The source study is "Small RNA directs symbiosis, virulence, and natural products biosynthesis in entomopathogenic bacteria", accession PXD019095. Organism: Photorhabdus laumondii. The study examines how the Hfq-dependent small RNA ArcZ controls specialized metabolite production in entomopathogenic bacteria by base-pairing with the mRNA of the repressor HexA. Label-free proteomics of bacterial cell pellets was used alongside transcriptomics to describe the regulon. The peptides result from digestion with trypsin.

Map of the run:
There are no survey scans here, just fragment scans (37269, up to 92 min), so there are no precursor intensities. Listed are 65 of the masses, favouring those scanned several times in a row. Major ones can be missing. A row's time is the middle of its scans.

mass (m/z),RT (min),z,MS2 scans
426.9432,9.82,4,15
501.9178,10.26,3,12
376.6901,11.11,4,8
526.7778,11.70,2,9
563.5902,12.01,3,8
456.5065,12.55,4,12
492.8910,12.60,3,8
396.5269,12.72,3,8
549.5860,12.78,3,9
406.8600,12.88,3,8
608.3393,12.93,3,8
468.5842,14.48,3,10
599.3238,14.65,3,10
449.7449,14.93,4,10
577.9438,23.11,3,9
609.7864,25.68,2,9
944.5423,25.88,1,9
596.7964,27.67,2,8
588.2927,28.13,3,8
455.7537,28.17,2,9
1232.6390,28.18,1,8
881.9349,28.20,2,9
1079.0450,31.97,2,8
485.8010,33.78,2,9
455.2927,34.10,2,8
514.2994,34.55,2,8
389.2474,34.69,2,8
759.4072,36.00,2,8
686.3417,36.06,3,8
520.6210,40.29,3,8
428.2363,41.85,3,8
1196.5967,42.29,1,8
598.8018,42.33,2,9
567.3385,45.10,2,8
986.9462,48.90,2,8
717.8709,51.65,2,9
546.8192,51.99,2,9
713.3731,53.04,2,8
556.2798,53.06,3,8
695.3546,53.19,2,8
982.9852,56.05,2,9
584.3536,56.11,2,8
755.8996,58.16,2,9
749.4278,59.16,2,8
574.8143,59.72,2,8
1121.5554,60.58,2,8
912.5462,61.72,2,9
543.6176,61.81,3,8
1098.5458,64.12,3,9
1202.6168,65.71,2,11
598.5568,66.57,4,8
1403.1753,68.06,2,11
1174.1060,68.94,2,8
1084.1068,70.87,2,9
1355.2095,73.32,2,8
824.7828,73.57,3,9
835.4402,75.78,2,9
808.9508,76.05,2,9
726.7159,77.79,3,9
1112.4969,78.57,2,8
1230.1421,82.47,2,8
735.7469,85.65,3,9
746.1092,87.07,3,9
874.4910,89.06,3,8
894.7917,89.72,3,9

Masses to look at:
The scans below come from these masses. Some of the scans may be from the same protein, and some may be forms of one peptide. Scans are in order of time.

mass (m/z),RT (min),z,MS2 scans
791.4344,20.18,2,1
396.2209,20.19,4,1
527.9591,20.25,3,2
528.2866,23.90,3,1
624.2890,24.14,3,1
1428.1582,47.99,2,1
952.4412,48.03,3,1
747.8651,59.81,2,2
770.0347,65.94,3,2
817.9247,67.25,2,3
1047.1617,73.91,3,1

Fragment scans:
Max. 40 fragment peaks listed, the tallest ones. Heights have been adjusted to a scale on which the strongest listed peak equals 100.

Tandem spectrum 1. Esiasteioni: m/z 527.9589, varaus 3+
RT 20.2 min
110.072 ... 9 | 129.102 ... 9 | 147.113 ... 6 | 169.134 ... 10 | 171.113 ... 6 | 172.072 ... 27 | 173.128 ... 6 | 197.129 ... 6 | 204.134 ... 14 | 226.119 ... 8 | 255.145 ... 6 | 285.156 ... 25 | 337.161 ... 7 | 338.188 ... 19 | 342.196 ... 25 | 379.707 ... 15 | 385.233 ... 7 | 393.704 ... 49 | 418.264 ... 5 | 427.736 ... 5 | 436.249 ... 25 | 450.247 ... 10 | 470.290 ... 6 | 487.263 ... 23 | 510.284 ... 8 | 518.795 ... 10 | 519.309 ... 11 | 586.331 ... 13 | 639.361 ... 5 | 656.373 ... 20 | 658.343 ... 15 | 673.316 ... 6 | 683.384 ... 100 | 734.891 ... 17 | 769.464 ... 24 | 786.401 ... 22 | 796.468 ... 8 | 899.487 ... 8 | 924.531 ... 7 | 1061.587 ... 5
Likeliest peptide: LGVNHHQIPVNTPR
Reliability: 99%
Source protein: Catalase (GPY51_13850, A0A6L9JQA5)
Matched peaks: 110.072: immonium H | 169.134: internal-PV-CO | 171.113: b2 | 197.129: internal-PV | 255.145: y2-NH3 | 285.156: y5-NH3++ | 342.196: y6++ | 393.704: b7++ | 450.247: b8++ | 487.263: y4 | 586.331: y5 | 658.343: b6 | 683.384: y6 | 734.891: y13++ | 786.401: b7 | 796.468: y7 | 899.487: b8 | 924.531: y8 | 1061.587: y9
Another precursor seems to contribute: NGIIHTTIGK, 2+, precursor 527.31. Ions: 147.113: y1 | 172.072: b2 | 204.134: y2 | 418.264: y4 | 519.309: y5 | 656.373: y6 | 769.464: y7

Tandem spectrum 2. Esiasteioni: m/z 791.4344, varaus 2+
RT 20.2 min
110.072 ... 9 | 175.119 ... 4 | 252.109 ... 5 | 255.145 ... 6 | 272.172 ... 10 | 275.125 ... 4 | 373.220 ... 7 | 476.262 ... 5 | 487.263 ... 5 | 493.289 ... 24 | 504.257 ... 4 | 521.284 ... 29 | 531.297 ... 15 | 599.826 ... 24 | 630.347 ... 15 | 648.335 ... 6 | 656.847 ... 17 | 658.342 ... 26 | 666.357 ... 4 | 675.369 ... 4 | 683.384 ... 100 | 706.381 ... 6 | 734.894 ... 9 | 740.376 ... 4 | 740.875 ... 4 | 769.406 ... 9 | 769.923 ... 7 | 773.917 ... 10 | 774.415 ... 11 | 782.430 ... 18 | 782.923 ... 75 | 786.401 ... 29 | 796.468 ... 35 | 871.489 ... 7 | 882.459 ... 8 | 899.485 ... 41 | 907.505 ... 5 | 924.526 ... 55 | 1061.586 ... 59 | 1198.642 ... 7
Same neutral mass as scan 1, at another charge and at about the same time. Recurring here: that scan's b7, b8, y4, y6, y7, y8, y9 and y13++.
Likeliest peptide: LGVNHHQIPVNTPR
Reliability: 99%
Source protein: Catalase (GPY51_13850, A0A6L9JQA5)
Matched peaks: 110.072: immonium H | 175.119: y1 | 252.109: internal-NH | 255.145: y2-NH3 | 272.172: y2 | 275.125: internal-HH | 373.220: y3 | 476.262: internal-HQIP | 487.263: y4 | 493.289: a5 | 504.257: b5-NH3 | 521.284: b5 | 531.297: y9++ | 599.826: y10++ | 630.347: a6 | 648.335: y11-NH3++ | 656.847: y11++ | 658.342: b6 | 666.357: y6-NH3 | 683.384: y6 | 706.381: y12++ | 734.894: y13++ | 782.430: p-H2O++ | 782.923: p-NH3++ | 786.401: b7 | 796.468: y7 | 871.489: a8 | 882.459: b8-NH3 | 899.485: b8 | 907.505: y8-NH3 | 924.526: y8 | 1061.586: y9 | 1198.642: y10

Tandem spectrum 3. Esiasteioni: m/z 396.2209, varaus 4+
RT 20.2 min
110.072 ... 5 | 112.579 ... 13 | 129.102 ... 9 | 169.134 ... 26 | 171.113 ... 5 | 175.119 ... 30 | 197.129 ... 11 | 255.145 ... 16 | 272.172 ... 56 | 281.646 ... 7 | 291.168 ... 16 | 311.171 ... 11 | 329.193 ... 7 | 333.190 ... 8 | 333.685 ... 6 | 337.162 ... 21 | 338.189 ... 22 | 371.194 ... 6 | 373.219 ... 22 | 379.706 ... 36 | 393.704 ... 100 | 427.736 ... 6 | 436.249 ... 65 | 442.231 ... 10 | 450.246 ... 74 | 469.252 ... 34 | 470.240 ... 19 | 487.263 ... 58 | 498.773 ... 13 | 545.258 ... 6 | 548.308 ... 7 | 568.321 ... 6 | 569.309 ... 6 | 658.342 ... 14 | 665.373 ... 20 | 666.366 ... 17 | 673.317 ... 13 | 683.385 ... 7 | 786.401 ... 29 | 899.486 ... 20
Same neutral mass as scan 2, at another charge and at about the same time. Shared peaks include that scan's b6, b7, b8, y1, y2, y3, y4 and y6.
Likeliest peptide: LGVNHHQIPVNTPR
Reliability: 99%
Source protein: Catalase (GPY51_13850, A0A6L9JQA5)
Matched peaks: 110.072: immonium H | 169.134: internal-PV-CO | 171.113: b2 | 175.119: y1 | 197.129: internal-PV | 255.145: y2-NH3 | 272.172: y2 | 311.171: internal-PVN | 333.190: y6-H2O++ | 333.685: y6-NH3++ | 373.219: y3 | 393.704: b7++ | 450.246: b8++ | 469.252: y4-H2O | 470.240: y4-NH3 | 487.263: y4 | 498.773: b9++ | 548.308: b10++ | 568.321: y5-H2O | 569.309: y5-NH3 | 658.342: b6 | 665.373: y6-H2O | 666.366: y6-H2O isotope | 683.385: y6 | 786.401: b7 | 899.486: b8

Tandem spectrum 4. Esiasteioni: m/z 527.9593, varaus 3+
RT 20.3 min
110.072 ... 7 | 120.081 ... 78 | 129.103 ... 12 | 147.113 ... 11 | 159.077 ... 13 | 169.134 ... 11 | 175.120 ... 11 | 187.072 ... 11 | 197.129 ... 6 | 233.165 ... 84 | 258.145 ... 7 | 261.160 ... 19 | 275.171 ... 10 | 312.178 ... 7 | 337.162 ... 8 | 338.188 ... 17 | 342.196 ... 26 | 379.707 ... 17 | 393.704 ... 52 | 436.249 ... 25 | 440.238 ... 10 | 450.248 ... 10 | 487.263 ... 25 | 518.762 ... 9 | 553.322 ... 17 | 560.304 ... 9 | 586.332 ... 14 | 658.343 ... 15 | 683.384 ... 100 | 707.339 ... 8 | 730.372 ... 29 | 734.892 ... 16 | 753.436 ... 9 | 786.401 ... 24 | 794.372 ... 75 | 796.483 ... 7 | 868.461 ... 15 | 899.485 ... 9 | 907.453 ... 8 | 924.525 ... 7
The same precursor as scan 1 and at about the same time. Shared peaks include that scan's b8, b8++, y4, y5, y6, y6++, y8 and y13++.
Likeliest peptide: LGVNHHQIPVNTPR
Reliability: 99%
Source protein: Catalase (GPY51_13850, A0A6L9JQA5)
Matched peaks: 110.072: immonium H | 175.120: y1 | 342.196: y6++ | 393.704: b7++ | 450.248: b8++ | 487.263: y4 | 586.332: y5 | 658.343: b6 | 683.384: y6 | 734.892: y13++ | 786.401: b7 | 899.485: b8 | 924.525: y8
Another precursor seems to contribute: FLSM(+15.99)DAVQK, 2+, precursor 527.77. Ions: 147.113: y1 | 261.160: b2 | 275.171: y2 | 560.304: y5 | 707.339: y6 | 794.372: y7 | 907.453: y8

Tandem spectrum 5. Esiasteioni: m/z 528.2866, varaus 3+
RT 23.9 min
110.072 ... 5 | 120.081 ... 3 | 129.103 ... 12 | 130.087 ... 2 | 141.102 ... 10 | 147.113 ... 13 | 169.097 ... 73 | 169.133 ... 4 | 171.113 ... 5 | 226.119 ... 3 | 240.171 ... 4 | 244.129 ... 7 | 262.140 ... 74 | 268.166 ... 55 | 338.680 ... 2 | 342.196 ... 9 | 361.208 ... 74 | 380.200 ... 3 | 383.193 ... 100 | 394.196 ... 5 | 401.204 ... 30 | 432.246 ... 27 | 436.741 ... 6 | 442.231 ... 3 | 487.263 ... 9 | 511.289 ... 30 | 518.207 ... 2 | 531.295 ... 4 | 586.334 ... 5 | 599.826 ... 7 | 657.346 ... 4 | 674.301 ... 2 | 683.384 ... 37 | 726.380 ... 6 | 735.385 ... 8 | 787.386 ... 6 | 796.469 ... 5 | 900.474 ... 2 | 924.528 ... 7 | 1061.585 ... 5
Compared with scan 4, the neutral mass is about 0.98 Da heavier. The peaks in common include scan 4's y4, y5, y6, y6++ and y8. Shifted by that mass, divided by the ion's charge: scan 4's b7 to 787.386, b7++ to 394.196, b8 to 900.474, y13++ to 735.385.
Likeliest peptide: LGVN(+0.98)HHQIPVNTPR
Reliability: 98%
Source protein: Catalase (GPY51_13850, A0A6L9JQA5)
Matched peaks: 110.072: immonium H | 171.113: b2 | 342.196: y6++ | 394.196: b7++ | 487.263: y4 | 518.207: internal-N(+0.98)HHQ | 531.295: y9++ | 586.334: y5 | 599.826: y10++ | 657.346: y11++ | 683.384: y6 | 726.380: y13-H2O++ | 735.385: y13++ | 787.386: b7 | 796.469: y7 | 900.474: b8 | 924.528: y8 | 1061.585: y9

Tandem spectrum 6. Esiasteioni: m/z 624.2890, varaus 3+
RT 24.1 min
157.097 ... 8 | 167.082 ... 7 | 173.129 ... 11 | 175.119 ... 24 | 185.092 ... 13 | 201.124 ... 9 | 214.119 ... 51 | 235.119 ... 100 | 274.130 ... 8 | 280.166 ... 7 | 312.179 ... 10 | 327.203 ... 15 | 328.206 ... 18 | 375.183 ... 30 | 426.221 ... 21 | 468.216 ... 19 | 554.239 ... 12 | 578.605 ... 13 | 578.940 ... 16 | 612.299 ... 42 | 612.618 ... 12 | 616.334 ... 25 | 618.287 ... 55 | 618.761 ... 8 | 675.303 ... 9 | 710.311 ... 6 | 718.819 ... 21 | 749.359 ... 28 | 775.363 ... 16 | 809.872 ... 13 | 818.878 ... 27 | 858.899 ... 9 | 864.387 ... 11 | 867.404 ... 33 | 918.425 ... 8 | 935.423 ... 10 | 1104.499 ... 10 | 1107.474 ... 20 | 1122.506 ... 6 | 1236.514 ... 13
Likeliest peptide: HPSLSLEGDADHWNHR
Reliability: 99%
Source protein: Catalase (GPY51_13850, A0A6L9JQA5)
Matched peaks: 157.097: internal-PS-CO | 167.082: internal-PS-H2O | 173.129: internal-SL-CO | 175.119: y1 | 185.092: internal-PS | 201.124: internal-SL | 235.119: b2 | 312.179: y2 | 375.183: y5++ | 426.221: y3 | 468.216: y7++ | 554.239: y9++ | 578.605: y15+++ | 578.940: y15+++ isotope | 612.299: y4 | 618.287: p-H2O+++ | 618.761: y10++ | 675.303: y11++ | 710.311: y12-NH3++ | 718.819: y12++ | 749.359: y5 | 775.363: y13++ | 809.872: y14-H2O++ | 818.878: y14++ | 864.387: y6 | 867.404: y15++ | 918.425: b9-H2O | 935.423: y7 | 1104.499: b11-H2O | 1107.474: y9 | 1122.506: b11 | 1236.514: y10

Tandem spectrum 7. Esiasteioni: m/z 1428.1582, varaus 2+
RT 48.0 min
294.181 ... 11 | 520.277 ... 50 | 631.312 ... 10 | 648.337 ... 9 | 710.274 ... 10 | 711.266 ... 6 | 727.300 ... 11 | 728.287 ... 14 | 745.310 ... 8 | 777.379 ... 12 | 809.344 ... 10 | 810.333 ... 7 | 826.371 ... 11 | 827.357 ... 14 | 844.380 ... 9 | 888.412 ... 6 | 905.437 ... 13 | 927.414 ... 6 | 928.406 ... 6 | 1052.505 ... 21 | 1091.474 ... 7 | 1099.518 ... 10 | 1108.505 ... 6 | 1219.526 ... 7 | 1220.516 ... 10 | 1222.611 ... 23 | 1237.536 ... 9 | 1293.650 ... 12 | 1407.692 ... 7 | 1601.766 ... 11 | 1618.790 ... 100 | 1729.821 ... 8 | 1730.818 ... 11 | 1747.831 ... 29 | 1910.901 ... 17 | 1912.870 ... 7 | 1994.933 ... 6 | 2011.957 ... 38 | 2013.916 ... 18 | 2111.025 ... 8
Likeliest peptide: VDGNSGNTVTYEPNNAGLFQEQPEFK
Reliability: 99%
Source protein: Catalase (GPY51_13850, A0A6L9JQA5)
Matched peaks: 294.181: y2 | 520.277: y4 | 631.312: y5-NH3 | 648.337: y5 | 727.300: b8-H2O | 728.287: b8-NH3 | 745.310: b8 | 777.379: y6 | 826.371: b9-H2O | 827.357: b9-NH3 | 844.380: b9 | 888.412: y7-NH3 | 905.437: y7 | 927.414: b10-H2O | 928.406: b10-NH3 | 1052.505: y8 | 1091.474: b11-NH3 | 1219.526: b12-H2O | 1220.516: b12-NH3 | 1222.611: y10 | 1237.536: b12 | 1293.650: y11 | 1407.692: y12 | 1601.766: y14-NH3 | 1618.790: y14 | 1729.821: y15-H2O | 1730.818: y15-NH3 | 1747.831: y15 | 1910.901: y16 | 1994.933: y17-NH3 | 2011.957: y17 | 2111.025: y18

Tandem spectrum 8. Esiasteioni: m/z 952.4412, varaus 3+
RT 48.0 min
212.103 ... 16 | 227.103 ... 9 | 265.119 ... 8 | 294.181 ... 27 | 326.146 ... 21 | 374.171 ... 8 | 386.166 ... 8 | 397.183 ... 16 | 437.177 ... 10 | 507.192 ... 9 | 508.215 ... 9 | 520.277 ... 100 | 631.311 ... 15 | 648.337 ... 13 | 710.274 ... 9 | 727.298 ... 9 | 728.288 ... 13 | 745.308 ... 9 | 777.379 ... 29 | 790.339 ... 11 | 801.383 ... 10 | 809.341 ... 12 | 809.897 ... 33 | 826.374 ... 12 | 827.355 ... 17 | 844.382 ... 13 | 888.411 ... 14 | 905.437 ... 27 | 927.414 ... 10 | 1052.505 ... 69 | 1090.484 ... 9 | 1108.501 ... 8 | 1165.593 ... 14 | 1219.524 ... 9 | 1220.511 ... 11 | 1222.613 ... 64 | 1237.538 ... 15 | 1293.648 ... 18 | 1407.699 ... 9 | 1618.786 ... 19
Same neutral mass as scan 7, in a different charge state and at about the same time. Recurring here: scan 7's y5, y6, y7, y8, y10, y11, y12 and y14.
Likeliest peptide: VDGNSGNTVTYEPNNAGLFQEQPEFK
Reliability: 99%
Source protein: Catalase (GPY51_13850, A0A6L9JQA5)
Matched peaks: 212.103: internal-PN | 227.103: internal-EP | 265.119: internal-TY | 294.181: y2 | 326.146: internal-PNN | 374.171: internal-PEF | 386.166: b4 | 397.183: internal-PNNA | 520.277: y4 | 631.311: y5-NH3 | 648.337: y5 | 727.298: b8-H2O | 728.288: b8-NH3 | 745.308: b8 | 777.379: y6 | 801.383: y14-NH3++ | 809.897: y14++ | 826.374: b9-H2O | 827.355: b9-NH3 | 844.382: b9 | 888.411: y7-NH3 | 905.437: y7 | 927.414: b10-H2O | 1052.505: y8 | 1090.484: b11-H2O | 1108.501: b11 | 1165.593: y9 | 1219.524: b12-H2O | 1220.511: b12-NH3 | 1222.613: y10 | 1237.538: b12 | 1293.648: y11 | 1407.699: y12 | 1618.786: y14

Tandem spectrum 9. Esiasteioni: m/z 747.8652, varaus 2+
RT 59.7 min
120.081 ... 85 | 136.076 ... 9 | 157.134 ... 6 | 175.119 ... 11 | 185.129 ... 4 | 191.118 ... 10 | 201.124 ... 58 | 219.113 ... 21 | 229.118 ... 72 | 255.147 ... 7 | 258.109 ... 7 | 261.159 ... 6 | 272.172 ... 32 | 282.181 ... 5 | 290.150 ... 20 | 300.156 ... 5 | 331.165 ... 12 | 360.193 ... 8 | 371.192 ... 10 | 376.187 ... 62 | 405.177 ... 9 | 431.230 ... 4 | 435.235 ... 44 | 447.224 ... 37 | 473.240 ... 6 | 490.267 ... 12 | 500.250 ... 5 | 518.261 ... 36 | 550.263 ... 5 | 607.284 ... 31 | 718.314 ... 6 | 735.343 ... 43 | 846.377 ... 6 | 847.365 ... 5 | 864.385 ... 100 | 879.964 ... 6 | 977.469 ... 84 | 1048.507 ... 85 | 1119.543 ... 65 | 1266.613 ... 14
Likeliest peptide: DLFAAIEQGDYPR
Reliability: 99%
Source protein: Catalase (GPY51_13850, A0A6L9JQA5)
Matched peaks: 120.081: immonium F | 136.076: immonium Y | 157.134: internal-AI-CO | 175.119: y1 | 185.129: internal-AI | 191.118: internal-FA-CO | 201.124: a2 | 219.113: internal-FA | 229.118: b2 | 255.147: y2-NH3 | 258.109: internal-EQ | 261.159: internal-LF | 272.172: y2 | 290.150: internal-FAA | 371.192: internal-IEQ | 376.187: b3 | 435.235: y3 | 447.224: b4 | 490.267: a5 | 500.250: b5-H2O | 518.261: b5 | 550.263: y4 | 607.284: y5 | 718.314: y6-NH3 | 735.343: y6 | 846.377: y7-H2O | 847.365: y7-NH3 | 864.385: y7 | 977.469: y8 | 1048.507: y9 | 1119.543: y10 | 1266.613: y11

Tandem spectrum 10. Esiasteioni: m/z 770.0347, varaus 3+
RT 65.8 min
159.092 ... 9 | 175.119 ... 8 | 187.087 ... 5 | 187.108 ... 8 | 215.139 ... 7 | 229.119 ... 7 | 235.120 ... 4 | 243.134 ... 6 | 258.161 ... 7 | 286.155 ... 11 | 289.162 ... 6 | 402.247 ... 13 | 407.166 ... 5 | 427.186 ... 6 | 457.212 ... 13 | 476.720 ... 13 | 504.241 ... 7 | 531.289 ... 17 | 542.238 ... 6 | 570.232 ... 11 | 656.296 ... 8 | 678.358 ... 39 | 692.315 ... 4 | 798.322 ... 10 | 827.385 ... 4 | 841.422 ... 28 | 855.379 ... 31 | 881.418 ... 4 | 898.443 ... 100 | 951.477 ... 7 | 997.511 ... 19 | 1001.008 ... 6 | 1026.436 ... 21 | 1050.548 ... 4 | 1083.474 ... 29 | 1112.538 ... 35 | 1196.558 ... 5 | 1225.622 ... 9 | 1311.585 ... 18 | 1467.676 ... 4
Likeliest peptide: VWPHGDYPMIDVGYFELNR
Reliability: 99%
Source protein: Catalase (GPY51_13850, A0A6L9JQA5)
Matched peaks: 159.092: immonium W | 175.119: y1 | 215.139: internal-EL-CO | 229.119: internal-ID | 235.120: internal-PH | 243.134: internal-EL | 258.161: a2 | 286.155: b2 | 289.162: y2 | 402.247: y3 | 407.166: internal-PHGD | 457.212: internal-PMID | 476.720: b8++ | 504.241: internal-FELN | 531.289: y4 | 542.238: b9++ | 570.232: internal-PHGDY | 656.296: b11++ | 678.358: y5 | 692.315: b6 | 827.385: a7 | 841.422: y6 | 855.379: b7 | 881.418: y7-NH3 | 898.443: y7 | 997.511: y8 | 1083.474: b9 | 1112.538: y9 | 1196.558: b10 | 1225.622: y10 | 1311.585: b11 | 1467.676: b13

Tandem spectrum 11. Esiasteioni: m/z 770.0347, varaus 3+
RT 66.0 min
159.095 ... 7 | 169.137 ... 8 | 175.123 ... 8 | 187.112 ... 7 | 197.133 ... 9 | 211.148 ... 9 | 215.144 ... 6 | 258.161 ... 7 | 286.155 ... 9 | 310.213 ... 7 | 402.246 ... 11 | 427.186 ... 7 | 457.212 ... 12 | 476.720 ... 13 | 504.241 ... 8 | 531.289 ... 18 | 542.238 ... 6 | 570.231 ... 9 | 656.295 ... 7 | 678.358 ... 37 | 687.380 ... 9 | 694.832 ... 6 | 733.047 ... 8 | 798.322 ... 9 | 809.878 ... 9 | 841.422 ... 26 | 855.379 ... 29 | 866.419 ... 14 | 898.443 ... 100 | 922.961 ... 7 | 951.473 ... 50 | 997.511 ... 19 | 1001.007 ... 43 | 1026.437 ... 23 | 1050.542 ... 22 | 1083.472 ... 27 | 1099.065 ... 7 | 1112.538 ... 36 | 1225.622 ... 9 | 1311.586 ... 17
The same precursor as scan 10 and at about the same time. The peaks in common include scan 10's y3, y4, y5, y6, y7, y8, y9 and y10.
Likeliest peptide: VWPHGDYPMIDVGYFELNR
Reliability: 99%
Source protein: Catalase (GPY51_13850, A0A6L9JQA5)
Matched peaks: 258.161: a2 | 286.155: b2 | 402.246: y3 | 457.212: internal-PMID | 476.720: b8++ | 504.241: internal-FELN | 531.289: y4 | 542.238: b9++ | 570.231: internal-PHGDY | 656.295: b11++ | 678.358: y5 | 841.422: y6 | 855.379: b7 | 898.443: y7 | 997.511: y8 | 1083.472: b9 | 1112.538: y9 | 1225.622: y10 | 1311.586: b11

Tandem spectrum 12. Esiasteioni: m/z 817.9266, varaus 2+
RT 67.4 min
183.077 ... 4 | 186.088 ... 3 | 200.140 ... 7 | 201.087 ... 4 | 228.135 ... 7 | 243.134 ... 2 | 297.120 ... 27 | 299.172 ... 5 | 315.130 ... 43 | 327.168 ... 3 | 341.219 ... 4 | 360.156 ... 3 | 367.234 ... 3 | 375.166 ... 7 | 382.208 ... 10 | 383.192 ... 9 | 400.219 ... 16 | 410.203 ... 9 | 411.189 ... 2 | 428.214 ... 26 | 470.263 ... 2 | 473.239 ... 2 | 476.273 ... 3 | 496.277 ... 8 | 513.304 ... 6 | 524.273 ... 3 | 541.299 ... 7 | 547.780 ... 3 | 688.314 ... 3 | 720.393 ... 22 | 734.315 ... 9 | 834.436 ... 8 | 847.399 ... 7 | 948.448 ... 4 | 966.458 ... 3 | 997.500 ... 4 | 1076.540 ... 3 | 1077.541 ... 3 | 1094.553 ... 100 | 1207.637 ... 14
Likeliest peptide: EANLLPYNPFDLTK
Reliability: 99%
Source protein: Catalase (GPY51_13850, A0A6L9JQA5)
Matched peaks: 183.077: b2-H2O | 186.088: internal-AN | 200.140: internal-NL-CO | 201.087: b2 | 228.135: internal-NL | 297.120: b3-H2O | 299.172: internal-ANL | 315.130: b3 | 341.219: internal-NLL | 360.156: internal-PFD | 375.166: internal-PYN | 400.219: a4 | 410.203: b4-H2O | 411.189: b4-NH3 | 428.214: b4 | 473.239: internal-PFDL | 476.273: y4 | 513.304: a5 | 524.273: b5-NH3 | 541.299: b5 | 547.780: y9++ | 720.393: y6 | 734.315: internal-PYNPFD | 834.436: y7 | 997.500: y8 | 1076.540: y9-H2O | 1077.541: y9-H2O isotope | 1094.553: y9 | 1207.637: y10

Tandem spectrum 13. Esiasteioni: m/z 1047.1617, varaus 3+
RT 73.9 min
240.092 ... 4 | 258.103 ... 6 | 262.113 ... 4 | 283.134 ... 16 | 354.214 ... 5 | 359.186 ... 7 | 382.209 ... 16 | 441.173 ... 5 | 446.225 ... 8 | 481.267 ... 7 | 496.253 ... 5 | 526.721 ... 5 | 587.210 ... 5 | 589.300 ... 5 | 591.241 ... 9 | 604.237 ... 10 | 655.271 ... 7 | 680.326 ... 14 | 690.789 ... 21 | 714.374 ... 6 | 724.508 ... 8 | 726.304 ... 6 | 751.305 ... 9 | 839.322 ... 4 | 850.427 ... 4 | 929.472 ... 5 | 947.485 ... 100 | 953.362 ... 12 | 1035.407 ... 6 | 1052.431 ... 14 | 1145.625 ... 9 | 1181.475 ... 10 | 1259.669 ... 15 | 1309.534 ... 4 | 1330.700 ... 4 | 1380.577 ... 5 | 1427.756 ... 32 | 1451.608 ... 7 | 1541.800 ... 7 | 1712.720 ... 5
Likeliest peptide: NPDNYFSDVEQAAFNPANVVPGISFSPDK
Reliability: 98%
Source protein: Catalase (GPY51_13850, A0A6L9JQA5)
Matched peaks: 382.209: internal-PANV | 441.173: b4 | 446.225: y4 | 587.210: b5-NH3 | 589.300: internal-PGISFS | 604.237: b5 | 680.326: y6 | 714.374: y14++ | 751.305: b6 | 850.427: y8 | 929.472: y9-H2O | 947.485: y9 | 953.362: b8 | 1035.407: b9-NH3 | 1052.431: b9 | 1145.625: y11 | 1181.475: b10 | 1259.669: y12 | 1309.534: b11 | 1330.700: y13 | 1380.577: b12 | 1427.756: y14 | 1451.608: b13 | 1541.800: y15 | 1712.720: b15

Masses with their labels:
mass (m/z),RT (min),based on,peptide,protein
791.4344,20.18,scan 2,LGVNHHQIPVNTPR,Catalase (A0A6L9JQA5)
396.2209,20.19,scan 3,LGVNHHQIPVNTPR,Catalase (A0A6L9JQA5)
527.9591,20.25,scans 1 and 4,LGVNHHQIPVNTPR,Catalase (A0A6L9JQA5)
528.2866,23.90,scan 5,LGVN(+0.98)HHQIPVNTPR,Catalase (A0A6L9JQA5)
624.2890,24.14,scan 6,HPSLSLEGDADHWNHR,Catalase (A0A6L9JQA5)
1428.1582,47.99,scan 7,VDGNSGNTVTYEPNNAGLFQEQPEFK,Catalase (A0A6L9JQA5)
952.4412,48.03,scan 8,VDGNSGNTVTYEPNNAGLFQEQPEFK,Catalase (A0A6L9JQA5)
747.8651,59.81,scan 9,DLFAAIEQGDYPR,Catalase (A0A6L9JQA5)
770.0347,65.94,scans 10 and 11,VWPHGDYPMIDVGYFELNR,Catalase (A0A6L9JQA5)
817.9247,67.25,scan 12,EANLLPYNPFDLTK,Catalase (A0A6L9JQA5)
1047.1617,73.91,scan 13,NPDNYFSDVEQAAFNPANVVPGISFSPDK,Catalase (A0A6L9JQA5)

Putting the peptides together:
- Scans 1, 2, 3, 4, 5, 6, 7, 8, 9, 10, 11, 12 and 13: 7 peptides of Catalase (GPY51_13850, A0A6L9JQA5). These scans cover residues 243-255, 267-328, 345-358 and 372-413 of its 480 residues.